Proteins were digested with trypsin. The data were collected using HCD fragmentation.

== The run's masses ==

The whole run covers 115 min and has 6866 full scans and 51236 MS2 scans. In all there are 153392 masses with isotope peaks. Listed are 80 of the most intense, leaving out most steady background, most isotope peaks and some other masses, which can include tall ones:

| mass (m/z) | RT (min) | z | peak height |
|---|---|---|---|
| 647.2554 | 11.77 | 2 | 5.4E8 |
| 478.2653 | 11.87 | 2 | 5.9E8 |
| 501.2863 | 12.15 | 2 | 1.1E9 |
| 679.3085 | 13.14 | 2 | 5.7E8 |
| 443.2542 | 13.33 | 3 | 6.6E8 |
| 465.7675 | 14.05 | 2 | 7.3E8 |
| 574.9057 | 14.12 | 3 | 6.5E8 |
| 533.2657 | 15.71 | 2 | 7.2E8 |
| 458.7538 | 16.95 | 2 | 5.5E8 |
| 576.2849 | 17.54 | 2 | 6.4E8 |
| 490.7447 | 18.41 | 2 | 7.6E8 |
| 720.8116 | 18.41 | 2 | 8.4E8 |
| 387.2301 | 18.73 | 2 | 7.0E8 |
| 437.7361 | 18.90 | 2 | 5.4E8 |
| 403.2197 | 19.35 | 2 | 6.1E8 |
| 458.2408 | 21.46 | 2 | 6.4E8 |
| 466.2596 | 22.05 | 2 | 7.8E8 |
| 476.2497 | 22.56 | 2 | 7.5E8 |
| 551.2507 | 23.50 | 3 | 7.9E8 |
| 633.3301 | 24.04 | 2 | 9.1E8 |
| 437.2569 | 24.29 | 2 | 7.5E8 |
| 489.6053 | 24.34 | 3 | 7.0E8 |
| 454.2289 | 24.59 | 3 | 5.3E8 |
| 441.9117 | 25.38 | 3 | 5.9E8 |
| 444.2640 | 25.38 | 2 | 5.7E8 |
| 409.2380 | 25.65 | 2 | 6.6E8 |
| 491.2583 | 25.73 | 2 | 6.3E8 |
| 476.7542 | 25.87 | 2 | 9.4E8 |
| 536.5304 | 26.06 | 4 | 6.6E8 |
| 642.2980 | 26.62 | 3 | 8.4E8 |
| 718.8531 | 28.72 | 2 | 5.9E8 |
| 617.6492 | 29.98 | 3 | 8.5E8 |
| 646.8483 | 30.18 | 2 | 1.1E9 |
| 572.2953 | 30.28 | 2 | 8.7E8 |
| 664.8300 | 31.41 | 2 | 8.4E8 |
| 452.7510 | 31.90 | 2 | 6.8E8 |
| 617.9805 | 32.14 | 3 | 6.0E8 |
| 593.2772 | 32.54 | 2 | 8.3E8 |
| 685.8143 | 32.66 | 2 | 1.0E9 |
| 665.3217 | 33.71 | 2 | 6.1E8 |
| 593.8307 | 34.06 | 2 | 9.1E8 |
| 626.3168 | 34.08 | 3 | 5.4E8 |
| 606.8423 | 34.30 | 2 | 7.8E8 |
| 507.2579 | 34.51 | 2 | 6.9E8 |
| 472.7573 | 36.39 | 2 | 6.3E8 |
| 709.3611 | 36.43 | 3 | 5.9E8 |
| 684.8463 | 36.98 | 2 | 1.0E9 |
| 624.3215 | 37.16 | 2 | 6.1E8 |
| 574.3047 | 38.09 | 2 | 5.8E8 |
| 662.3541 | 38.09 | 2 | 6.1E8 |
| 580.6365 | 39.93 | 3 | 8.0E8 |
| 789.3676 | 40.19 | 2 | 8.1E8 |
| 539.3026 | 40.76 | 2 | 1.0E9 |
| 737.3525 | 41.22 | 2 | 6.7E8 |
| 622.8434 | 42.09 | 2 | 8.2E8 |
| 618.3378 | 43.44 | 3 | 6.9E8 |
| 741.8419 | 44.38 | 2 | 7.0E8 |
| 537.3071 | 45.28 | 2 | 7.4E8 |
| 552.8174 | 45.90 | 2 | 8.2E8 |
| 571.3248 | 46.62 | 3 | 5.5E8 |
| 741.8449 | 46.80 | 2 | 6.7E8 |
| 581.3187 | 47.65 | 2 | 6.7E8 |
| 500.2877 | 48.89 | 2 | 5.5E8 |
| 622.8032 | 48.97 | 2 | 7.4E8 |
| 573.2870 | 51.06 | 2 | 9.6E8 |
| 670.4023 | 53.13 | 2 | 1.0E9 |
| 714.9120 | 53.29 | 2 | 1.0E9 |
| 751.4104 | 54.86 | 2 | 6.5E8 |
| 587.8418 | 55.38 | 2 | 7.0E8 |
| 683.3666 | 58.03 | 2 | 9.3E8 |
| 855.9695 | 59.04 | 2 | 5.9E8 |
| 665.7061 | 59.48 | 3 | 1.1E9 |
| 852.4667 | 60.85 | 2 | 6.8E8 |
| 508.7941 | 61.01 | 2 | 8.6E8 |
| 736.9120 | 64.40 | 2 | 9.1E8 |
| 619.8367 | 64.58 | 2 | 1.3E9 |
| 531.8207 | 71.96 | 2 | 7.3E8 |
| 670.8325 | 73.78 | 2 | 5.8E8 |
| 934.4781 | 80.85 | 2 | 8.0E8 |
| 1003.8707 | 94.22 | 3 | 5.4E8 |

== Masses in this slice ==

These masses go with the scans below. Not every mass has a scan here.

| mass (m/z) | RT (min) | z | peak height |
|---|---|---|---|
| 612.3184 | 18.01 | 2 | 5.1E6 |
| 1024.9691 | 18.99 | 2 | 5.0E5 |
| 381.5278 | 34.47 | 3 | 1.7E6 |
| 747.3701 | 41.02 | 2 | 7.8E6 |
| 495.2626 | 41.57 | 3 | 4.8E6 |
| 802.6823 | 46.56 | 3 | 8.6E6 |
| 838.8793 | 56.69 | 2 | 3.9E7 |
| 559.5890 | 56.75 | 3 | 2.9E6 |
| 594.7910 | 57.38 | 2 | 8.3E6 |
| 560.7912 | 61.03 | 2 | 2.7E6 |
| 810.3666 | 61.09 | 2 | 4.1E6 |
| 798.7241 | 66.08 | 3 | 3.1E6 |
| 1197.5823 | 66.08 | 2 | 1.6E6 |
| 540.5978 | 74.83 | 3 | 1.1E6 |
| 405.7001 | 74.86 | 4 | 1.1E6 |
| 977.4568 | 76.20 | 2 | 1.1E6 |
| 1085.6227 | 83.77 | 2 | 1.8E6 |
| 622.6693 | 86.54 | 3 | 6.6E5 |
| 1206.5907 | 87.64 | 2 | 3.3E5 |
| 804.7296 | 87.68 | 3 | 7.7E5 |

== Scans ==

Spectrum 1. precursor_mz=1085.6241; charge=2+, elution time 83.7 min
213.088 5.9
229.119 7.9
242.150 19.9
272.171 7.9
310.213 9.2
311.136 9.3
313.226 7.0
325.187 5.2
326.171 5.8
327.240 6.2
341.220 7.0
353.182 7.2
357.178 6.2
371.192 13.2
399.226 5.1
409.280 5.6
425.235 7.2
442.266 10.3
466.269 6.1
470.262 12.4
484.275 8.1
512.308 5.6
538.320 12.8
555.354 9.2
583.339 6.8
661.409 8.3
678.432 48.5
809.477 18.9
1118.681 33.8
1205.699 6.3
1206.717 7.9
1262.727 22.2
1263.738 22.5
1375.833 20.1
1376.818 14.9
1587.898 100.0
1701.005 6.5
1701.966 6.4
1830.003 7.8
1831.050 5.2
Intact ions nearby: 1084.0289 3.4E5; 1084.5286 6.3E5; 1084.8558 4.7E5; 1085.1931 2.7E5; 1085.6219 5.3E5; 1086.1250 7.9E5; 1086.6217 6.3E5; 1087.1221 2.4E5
Peak labels: y15 1587.898; y6 678.432; y10 1118.681; y12 13C 1263.738; y12 1262.727; y13 1375.833; b3 242.150; y7 809.477; b5 470.262; a5 442.266; internal-PLV 310.213; a6 555.354; y6-17 661.409; internal-VE 229.119; y2 272.171; y17 1830.003; a4 313.226; b4 341.220; b6 583.339; y16 1701.005; y11 1205.699; internal-PD 213.088; internal-LPD 326.171; internal-GLVE 399.226
Proposed sequence: AGLVELPDLGSPLVMPPVLPR (almost certain, 99%)

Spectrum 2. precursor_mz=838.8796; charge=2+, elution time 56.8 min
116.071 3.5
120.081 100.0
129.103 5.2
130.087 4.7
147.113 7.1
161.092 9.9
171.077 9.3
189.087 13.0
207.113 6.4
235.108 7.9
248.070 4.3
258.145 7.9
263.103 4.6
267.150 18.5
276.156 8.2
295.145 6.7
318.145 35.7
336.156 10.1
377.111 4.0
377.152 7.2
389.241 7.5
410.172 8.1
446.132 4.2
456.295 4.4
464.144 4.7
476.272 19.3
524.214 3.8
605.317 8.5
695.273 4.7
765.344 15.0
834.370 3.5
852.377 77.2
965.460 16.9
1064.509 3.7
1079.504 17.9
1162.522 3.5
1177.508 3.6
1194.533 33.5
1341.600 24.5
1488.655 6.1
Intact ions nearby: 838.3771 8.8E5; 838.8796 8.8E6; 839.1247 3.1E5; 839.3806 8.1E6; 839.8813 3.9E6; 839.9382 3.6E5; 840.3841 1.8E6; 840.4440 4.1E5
Peak labels: immonium F 120.081; y7 852.377; b3-18 318.145; y10 1194.533; y11 1341.600; y4 476.272; internal-FF-28 267.150; y9 1079.504; y8 965.460; y6 765.344; b2 189.087; b3 336.156; a2 161.092; b2-18 171.077; y5 605.317; y2 276.156; internal-FFD 410.172; y2-18 258.145; internal-SF 235.108; y3 389.241; y1 147.113; internal-FF 295.145; internal-SF-28 207.113; y1-18 129.103; b6-17 695.273; internal-SC(cam)ES 464.144; y1-17 130.087; internal-FD 263.103; internal-SC(cam) 248.070; internal-SC(cam)E 377.111; internal-FFDN 524.214; y10-17 1177.508; y7-18 834.370
Proposed sequence: TSFFDNISC(cam)ESLEK (almost certain, 99%)

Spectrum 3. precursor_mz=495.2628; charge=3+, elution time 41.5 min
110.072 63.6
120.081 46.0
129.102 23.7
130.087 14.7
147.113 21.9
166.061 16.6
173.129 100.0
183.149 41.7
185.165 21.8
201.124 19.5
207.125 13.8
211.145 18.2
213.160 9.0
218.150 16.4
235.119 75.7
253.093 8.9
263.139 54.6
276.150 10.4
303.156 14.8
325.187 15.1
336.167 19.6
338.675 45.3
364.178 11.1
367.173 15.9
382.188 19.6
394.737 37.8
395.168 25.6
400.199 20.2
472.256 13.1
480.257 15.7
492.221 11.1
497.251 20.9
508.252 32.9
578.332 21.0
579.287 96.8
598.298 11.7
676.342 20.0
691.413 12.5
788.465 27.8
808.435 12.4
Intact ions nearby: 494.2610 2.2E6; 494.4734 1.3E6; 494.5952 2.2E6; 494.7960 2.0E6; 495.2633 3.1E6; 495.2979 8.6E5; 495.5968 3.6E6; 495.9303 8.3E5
Peak labels: b6 579.287; internal-PH 235.119; immonium H 110.072; y2 263.139; immonium F 120.081; b7^2+ 338.675; internal-PI-28 183.149; b5 508.252; b4 395.168; y4 497.251; y3 400.199; b7 676.342; y3-18 382.188; internal-TPH 336.167; internal-PI 211.145; a4 367.173; a5 480.257; internal-PH-28 207.125; y7 808.435; y5 598.298; internal-DH 253.093
Proposed sequence: AADHIAPPITPHPF (almost certain, 99%)

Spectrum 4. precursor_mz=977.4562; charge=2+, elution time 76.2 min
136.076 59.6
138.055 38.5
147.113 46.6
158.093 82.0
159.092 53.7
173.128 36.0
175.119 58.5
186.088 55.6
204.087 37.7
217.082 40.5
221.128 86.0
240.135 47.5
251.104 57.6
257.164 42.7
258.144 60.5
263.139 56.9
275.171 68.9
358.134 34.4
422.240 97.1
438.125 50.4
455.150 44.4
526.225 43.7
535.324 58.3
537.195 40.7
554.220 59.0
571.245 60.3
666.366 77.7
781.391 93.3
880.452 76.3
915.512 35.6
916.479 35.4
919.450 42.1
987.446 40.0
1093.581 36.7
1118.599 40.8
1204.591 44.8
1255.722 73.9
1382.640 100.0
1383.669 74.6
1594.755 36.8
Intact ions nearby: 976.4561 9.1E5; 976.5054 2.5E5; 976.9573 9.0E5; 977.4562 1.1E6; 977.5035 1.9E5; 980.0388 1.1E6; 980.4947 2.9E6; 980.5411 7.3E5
Peak labels: y3 422.240; y6 781.391; a2 158.093; y5 666.366; y7 880.452; y2 275.171; y2-17 258.144; b6 571.245; b6-17 554.220; y4 535.324; b2 186.088; y1 147.113; y10-17 1204.591; b5-17 455.150; y13 1594.755; y9 1093.581; b4 358.134
Proposed sequence: NAGDNVC(cam)QNVVDMLFQK isolated at M+2 (about even, 50%); NAGDNVC(cam)Q(deam)NVVDMLFQK isolated at M+1 (less likely, 35%); NAGDNVC(cam)QN(deam)VVDMLFQK isolated at M+1 (less likely, 15%)
The 1 Da shift has two readings: isotope or deamidation.

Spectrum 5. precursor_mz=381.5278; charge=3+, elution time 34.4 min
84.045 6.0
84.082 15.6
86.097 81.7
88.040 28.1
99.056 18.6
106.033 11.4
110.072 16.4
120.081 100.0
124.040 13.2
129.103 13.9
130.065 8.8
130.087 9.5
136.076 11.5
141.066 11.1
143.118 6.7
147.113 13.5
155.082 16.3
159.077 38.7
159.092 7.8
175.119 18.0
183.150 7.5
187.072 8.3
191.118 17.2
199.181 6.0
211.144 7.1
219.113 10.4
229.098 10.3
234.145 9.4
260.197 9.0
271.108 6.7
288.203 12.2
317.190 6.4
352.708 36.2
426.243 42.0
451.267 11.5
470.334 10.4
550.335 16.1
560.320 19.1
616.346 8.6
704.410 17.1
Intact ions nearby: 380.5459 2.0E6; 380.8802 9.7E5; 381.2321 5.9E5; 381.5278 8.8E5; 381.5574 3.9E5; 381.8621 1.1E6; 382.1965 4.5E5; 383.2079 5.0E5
Peak labels: none made
Proposed sequence: no reliable match

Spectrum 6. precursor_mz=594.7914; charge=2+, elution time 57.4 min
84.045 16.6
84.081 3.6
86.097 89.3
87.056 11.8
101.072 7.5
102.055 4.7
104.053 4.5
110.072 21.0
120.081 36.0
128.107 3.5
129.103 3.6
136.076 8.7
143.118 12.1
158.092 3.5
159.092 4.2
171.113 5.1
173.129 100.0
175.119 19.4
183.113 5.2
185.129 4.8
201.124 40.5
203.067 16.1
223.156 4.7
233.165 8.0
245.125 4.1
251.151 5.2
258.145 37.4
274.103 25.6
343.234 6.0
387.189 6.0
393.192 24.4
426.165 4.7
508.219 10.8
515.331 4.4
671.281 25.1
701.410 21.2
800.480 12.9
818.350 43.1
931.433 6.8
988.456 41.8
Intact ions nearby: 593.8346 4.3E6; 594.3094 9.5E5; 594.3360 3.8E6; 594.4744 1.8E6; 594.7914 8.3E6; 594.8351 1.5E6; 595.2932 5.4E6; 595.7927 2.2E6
Peak labels: a2 173.129; immonium L/I 86.097; y6 818.350; y8 988.456; b2 201.124; b3 258.145; immonium F 120.081; y5 671.281; y3 393.192; y1 175.119; internal-LG-28 143.118; y4 508.219; immonium Y 136.076; y7 931.433; b2-18 183.113; internal-LG 171.113; internal-FYD 426.165; immonium M 104.053; y2-17 245.125; y1-17 158.092
Proposed sequence: SLGLFYDMSR (almost certain, 99%)
Likely also present: SDALVWQVIR (2+, m/z 593.84): b2 203.067; b3 274.103; b4 387.189; y4 515.331; y5 701.410; y6 800.480

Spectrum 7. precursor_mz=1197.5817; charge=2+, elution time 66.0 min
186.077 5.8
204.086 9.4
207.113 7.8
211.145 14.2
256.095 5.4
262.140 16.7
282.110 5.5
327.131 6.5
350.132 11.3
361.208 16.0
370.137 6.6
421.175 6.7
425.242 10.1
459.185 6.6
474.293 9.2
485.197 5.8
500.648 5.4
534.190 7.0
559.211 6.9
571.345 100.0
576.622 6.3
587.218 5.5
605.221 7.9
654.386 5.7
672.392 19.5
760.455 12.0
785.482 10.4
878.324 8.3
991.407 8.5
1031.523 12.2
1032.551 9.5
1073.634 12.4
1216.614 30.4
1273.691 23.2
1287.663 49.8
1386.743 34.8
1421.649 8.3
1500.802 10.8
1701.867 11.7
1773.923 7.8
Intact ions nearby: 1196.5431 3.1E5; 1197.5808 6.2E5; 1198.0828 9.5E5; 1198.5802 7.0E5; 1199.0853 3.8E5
Peak labels: y5 571.345; y12 1287.663; y13 1386.743; y11 1216.614; y6 672.392; y2 262.140; y3 361.208; internal-PL 211.145; y16 1701.867; b3 350.132; y7 785.482; internal-PLVD 425.242; y4 474.293; b10-17 991.407; b9-17 878.324; b6-17 605.221; a2 207.113; b5-17 534.190; y6-18 654.386
Proposed sequence: YADNSAADSLVAGQMDLTPLVDK (almost certain, 99%)

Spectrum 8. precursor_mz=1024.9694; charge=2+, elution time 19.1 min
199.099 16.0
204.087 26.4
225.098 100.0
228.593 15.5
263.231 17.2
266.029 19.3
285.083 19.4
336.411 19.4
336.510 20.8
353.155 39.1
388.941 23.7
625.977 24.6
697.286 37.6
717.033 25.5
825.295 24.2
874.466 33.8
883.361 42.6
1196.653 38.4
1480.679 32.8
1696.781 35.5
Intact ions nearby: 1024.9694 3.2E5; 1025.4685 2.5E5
Peak labels: b2 225.098; b9 883.361; b3 353.155; b7 697.286; y16 1696.781; y14 1480.679
Proposed sequence: SHQSEGAGEQIQNNSFSTK (highly likely, 90%)

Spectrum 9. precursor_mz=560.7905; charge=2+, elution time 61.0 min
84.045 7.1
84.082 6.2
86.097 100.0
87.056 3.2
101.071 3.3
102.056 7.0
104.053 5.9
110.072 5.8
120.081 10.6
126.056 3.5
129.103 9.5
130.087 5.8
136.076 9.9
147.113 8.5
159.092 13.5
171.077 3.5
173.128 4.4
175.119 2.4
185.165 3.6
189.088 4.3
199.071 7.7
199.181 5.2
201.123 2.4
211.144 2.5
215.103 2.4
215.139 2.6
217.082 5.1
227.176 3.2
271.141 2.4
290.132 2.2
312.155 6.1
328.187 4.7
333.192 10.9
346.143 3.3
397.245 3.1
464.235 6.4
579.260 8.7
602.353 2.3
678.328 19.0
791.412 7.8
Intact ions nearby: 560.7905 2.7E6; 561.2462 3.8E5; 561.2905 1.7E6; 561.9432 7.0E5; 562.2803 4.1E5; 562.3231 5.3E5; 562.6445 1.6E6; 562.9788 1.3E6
Peak labels: immonium L/I 86.097; y5 678.328; immonium W 159.092; y2 333.192; y1-18 129.103; y4 579.260; y1 147.113; y6 791.412; b2-18 199.071; immonium E-18 84.045; a1 102.056; y3 464.235; immonium K-17 84.082; b3-18 312.155; immonium M 104.053; y1-17 130.087; internal-LI-28 199.181; b2 217.082; internal-IVD 328.187; internal-SL-28 173.128; a2 189.088; internal-VDM 346.143; internal-LI 227.176; internal-SL 201.123; internal-VD 215.103; y4^2+ 290.132
Proposed sequence: ESLIVDMWK (almost certain, 99%)

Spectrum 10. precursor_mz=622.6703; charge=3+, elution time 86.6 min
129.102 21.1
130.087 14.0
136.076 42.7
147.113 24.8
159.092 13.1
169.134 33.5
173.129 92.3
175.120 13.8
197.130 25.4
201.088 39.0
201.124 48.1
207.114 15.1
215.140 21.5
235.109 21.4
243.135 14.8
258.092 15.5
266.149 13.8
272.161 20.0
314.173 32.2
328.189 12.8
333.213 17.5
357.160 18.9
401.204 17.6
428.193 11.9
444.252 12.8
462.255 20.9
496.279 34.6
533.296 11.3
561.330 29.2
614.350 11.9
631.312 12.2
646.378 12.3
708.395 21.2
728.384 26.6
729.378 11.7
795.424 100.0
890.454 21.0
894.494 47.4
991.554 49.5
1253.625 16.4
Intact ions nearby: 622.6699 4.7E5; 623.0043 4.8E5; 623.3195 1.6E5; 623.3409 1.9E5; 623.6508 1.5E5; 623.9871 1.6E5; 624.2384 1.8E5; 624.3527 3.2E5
Peak labels: y7 795.424; a2 173.129; y9 991.554; b2 201.124; y8 894.494; internal-AE 201.088; y9^2+ 496.279; internal-PV-28 169.134; internal-AEL 314.173; y5 561.330; b7 728.384; internal-PV 197.130; y1 147.113; internal-EL-28 215.140; internal-SF 235.109; y6 708.395; y1-18 129.102; y4 462.255; b3 272.161; b4 401.204; y3 333.213; internal-SF-28 207.114; internal-EL 243.135; y1-17 130.087; internal-LVD 328.189; y4-18 444.252
Proposed sequence: TVAELVDFPVSFVESVK (almost certain, 99%)

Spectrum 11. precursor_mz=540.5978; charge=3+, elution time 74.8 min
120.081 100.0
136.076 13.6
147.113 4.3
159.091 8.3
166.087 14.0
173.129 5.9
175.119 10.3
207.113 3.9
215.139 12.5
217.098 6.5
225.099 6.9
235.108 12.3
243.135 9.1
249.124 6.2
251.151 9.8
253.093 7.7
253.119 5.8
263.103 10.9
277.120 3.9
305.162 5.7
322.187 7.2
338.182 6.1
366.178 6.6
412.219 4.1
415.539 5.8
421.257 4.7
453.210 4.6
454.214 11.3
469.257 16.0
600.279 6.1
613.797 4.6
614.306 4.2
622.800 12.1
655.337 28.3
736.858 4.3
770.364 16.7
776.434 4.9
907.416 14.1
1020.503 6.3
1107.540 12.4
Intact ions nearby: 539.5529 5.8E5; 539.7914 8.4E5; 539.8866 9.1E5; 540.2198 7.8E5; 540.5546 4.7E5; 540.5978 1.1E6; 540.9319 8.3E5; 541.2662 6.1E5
Peak labels: immonium F 120.081; y4 655.337; y5 770.364; y3 469.257; y6 907.416; y8 1107.540; a2 235.108; y9^2+ 622.800; y6^2+ 454.214; b2 263.103; y1 175.119; internal-LH 251.151; immonium W 159.091; internal-HD 253.093; y2 322.187; internal-HS 225.099; internal-DLH 366.178; y7 1020.503; internal-LHS 338.182; b5 600.279; y9^3+ 415.539; y2-17 305.162; y9-18^2+ 613.797; internal-DLHS 453.210; y11^2+ 736.858
Proposed sequence: FDLHSIHDWFFR (almost certain, 99%)

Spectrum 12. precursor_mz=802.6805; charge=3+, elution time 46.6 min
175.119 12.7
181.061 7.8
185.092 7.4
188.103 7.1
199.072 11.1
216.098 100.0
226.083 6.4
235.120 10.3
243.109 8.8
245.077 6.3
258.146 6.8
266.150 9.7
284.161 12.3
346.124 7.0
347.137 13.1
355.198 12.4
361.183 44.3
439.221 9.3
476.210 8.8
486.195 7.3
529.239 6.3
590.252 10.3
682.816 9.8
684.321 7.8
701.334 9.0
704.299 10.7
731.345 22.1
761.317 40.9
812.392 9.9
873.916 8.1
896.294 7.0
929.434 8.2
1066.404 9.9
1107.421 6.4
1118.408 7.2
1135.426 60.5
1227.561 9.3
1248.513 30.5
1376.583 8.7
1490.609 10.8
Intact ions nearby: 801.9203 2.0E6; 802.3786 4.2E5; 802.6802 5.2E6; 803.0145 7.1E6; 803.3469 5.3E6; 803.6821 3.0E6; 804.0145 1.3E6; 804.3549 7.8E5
Peak labels: y10 1248.513; y1 175.119; y12 1490.609
Proposed sequence: EEEIGDLEELMSYGC(cam)MMNVR isolated at M+1 (less likely, 35%); AAEEQGDDQDSEKSKPAGSDGER (less likely, 20%)
The fragments do not clearly separate these candidates.

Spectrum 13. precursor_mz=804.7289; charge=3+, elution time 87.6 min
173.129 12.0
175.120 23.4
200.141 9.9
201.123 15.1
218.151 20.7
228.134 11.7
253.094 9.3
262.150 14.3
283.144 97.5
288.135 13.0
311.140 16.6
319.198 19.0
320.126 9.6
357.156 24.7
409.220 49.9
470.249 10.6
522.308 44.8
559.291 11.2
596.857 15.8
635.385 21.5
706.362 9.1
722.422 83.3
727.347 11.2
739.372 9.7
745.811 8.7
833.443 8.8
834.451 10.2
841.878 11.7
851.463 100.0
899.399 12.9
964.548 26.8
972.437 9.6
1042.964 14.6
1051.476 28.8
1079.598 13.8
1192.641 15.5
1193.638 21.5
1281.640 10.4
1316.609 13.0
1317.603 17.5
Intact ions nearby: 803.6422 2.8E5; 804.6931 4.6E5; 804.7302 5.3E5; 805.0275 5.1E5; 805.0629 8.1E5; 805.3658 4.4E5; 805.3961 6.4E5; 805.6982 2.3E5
Peak labels: y7 851.463; y6 722.422; y3 409.220; y4 522.308; y8 964.548; b3-18 357.156; y1 175.120; y5 635.385; y10 13C 1193.638; y10 1192.641; internal-SI 201.123; y2 262.150; b2 288.135; internal-SI-28 173.129; internal-NL 228.134; b5 559.291; b4-18 470.249; y7-17 834.451; internal-NL-28 200.141; y13^2+ 739.372; internal-FGD 320.126; b6 706.362; y7-18 833.443
Proposed sequence: WTSIAFGDGPGMNNLESIIFSR (almost certain, 99%)

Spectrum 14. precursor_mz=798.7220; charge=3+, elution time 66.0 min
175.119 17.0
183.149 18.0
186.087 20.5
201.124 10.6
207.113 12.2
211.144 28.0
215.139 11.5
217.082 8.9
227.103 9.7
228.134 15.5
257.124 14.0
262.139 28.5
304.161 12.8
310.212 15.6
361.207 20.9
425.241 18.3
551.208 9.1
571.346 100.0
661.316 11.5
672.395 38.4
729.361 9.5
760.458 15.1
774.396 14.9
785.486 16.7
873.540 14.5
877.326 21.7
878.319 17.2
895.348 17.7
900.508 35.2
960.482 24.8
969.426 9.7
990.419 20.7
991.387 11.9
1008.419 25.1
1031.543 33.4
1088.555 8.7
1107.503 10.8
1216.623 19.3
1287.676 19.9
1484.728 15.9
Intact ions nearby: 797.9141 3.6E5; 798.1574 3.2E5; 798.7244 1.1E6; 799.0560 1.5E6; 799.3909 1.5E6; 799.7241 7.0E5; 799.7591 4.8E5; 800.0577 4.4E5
Same neutral mass as scan 7, in a different charge state and at about the same time. Recurring here: that scan's y2, y3, y5, y6, y7, y11 and y12.
Peak labels: y5 571.346; y6 672.395; y8 900.508; y9 1031.543; y2 262.139; internal-PL 211.144; b10 1008.419; b9-18 877.326; y3 361.207; b10-18 990.419; internal-GQ 186.087; y12 1287.676; y11 1216.623; internal-PLVD 425.241; internal-PL-28 183.149; b9 895.348; b9-17 878.319; y7 785.486; internal-PLV 310.212; internal-VAG 228.134; internal-AGQ 257.124; a2 207.113; b10-17 991.387; internal-LT 215.139; b11 1107.503; internal-SL 201.124; b5 551.208
Proposed sequence: YADNSAADSLVAGQMDLTPLVDK (almost certain, 99%)

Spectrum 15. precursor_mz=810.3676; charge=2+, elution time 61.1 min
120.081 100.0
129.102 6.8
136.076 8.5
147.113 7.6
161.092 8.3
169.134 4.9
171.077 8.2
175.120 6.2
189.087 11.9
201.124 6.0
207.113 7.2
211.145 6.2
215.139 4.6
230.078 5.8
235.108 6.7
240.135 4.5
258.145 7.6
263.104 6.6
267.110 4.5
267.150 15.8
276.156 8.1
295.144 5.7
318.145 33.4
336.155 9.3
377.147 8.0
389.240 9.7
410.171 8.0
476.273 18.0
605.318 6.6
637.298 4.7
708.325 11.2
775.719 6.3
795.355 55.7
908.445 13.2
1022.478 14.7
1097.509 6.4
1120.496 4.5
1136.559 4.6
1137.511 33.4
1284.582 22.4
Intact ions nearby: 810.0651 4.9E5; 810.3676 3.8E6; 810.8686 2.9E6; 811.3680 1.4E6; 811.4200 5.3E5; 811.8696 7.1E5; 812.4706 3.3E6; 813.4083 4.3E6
Against scan 2, the neutral mass is about 57.02 Da lighter. Recurring here: that scan's b2, b3, y1, y2, y3, y4 and y5. Moved by the same mass: scan 2's y6 to 708.325, y7 to 795.355, y8 to 908.445, y9 to 1022.478, y10 to 1137.511.
Peak labels: immonium F 120.081; y7 795.355; b3-18 318.145; y10 1137.511; y11 1284.582; y4 476.273; internal-FF-28 267.150; y9 1022.478; y8 908.445; b2 189.087; y6 708.325; y3 389.240; b3 336.155; a2 161.092; b2-18 171.077; y2 276.156; internal-FDN 377.147; internal-FFD 410.171; y1 147.113; y2-18 258.145; internal-SF-28 207.113; y1-18 129.102; internal-SF 235.108; y5 605.318; internal-FD 263.104; internal-IS 201.124; internal-DN 230.078; internal-FF 295.144
Proposed sequence: TSFFDNISCESLEK (almost certain, 99%)

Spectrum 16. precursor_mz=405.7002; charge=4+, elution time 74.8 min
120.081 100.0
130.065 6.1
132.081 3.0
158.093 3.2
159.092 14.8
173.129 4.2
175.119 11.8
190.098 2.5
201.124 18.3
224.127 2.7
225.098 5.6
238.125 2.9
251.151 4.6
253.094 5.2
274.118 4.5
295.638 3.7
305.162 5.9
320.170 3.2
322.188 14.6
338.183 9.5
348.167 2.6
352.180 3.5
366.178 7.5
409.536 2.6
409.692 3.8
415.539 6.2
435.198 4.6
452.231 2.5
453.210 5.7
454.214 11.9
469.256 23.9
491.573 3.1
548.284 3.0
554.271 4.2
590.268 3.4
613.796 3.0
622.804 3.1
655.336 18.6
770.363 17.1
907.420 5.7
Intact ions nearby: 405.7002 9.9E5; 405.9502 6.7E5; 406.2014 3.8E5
Same neutral mass as scan 11, at another charge and at about the same time. Shared peaks include that scan's y2, y3, y4, y5, y6, y6^2+, y9^2+ and y9^3+.
Peak labels: immonium F 120.081; y3 469.256; y4 655.336; internal-SI 201.124; y5 770.363; immonium W 159.092; y2 322.188; y6^2+ 454.214; y1 175.119; internal-LHS 338.183; internal-DLH 366.178; y9^3+ 415.539; y2-17 305.162; internal-DLHS 453.210; y6 907.420; internal-HS 225.098; internal-HD 253.094; internal-LH 251.151; internal-SI-28 173.129; y8^2+ 554.271; internal-LHS-18 320.170; y1-17 158.093; y9^2+ 622.804; y11^3+ 491.573; y9-18^2+ 613.796; y3-17 452.231
Proposed sequence: FDLHSIHDWFFR (almost certain, 99%)

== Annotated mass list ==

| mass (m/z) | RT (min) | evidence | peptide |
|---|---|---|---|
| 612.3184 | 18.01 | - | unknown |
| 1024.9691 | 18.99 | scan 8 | SHQSEGAGEQIQNNSFSTK |
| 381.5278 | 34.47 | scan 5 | unknown |
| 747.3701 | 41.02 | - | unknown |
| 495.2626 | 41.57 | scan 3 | AADHIAPPITPHPF |
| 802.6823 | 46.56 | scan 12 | EEEIGDLEELMSYGC(cam)MMNVR isolated at M+1 (only a guess) |
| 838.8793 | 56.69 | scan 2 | TSFFDNISC(cam)ESLEK |
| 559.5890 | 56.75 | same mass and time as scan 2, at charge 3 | TSFFDNISC(cam)ESLEK |
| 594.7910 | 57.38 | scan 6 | SLGLFYDMSR |
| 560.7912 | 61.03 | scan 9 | ESLIVDMWK |
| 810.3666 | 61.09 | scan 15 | TSFFDNISCESLEK |
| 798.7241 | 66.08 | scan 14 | YADNSAADSLVAGQMDLTPLVDK |
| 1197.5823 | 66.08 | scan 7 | YADNSAADSLVAGQMDLTPLVDK |
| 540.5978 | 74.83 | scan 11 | FDLHSIHDWFFR |
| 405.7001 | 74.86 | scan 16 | FDLHSIHDWFFR |
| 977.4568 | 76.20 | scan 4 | NAGDNVC(cam)QNVVDMLFQK isolated at M+2 (uncertain) |
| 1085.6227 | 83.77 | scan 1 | AGLVELPDLGSPLVMPPVLPR |
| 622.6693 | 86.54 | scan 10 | TVAELVDFPVSFVESVK |
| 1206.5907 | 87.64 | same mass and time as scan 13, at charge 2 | WTSIAFGDGPGMNNLESIIFSR |
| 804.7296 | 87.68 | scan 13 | WTSIAFGDGPGMNNLESIIFSR |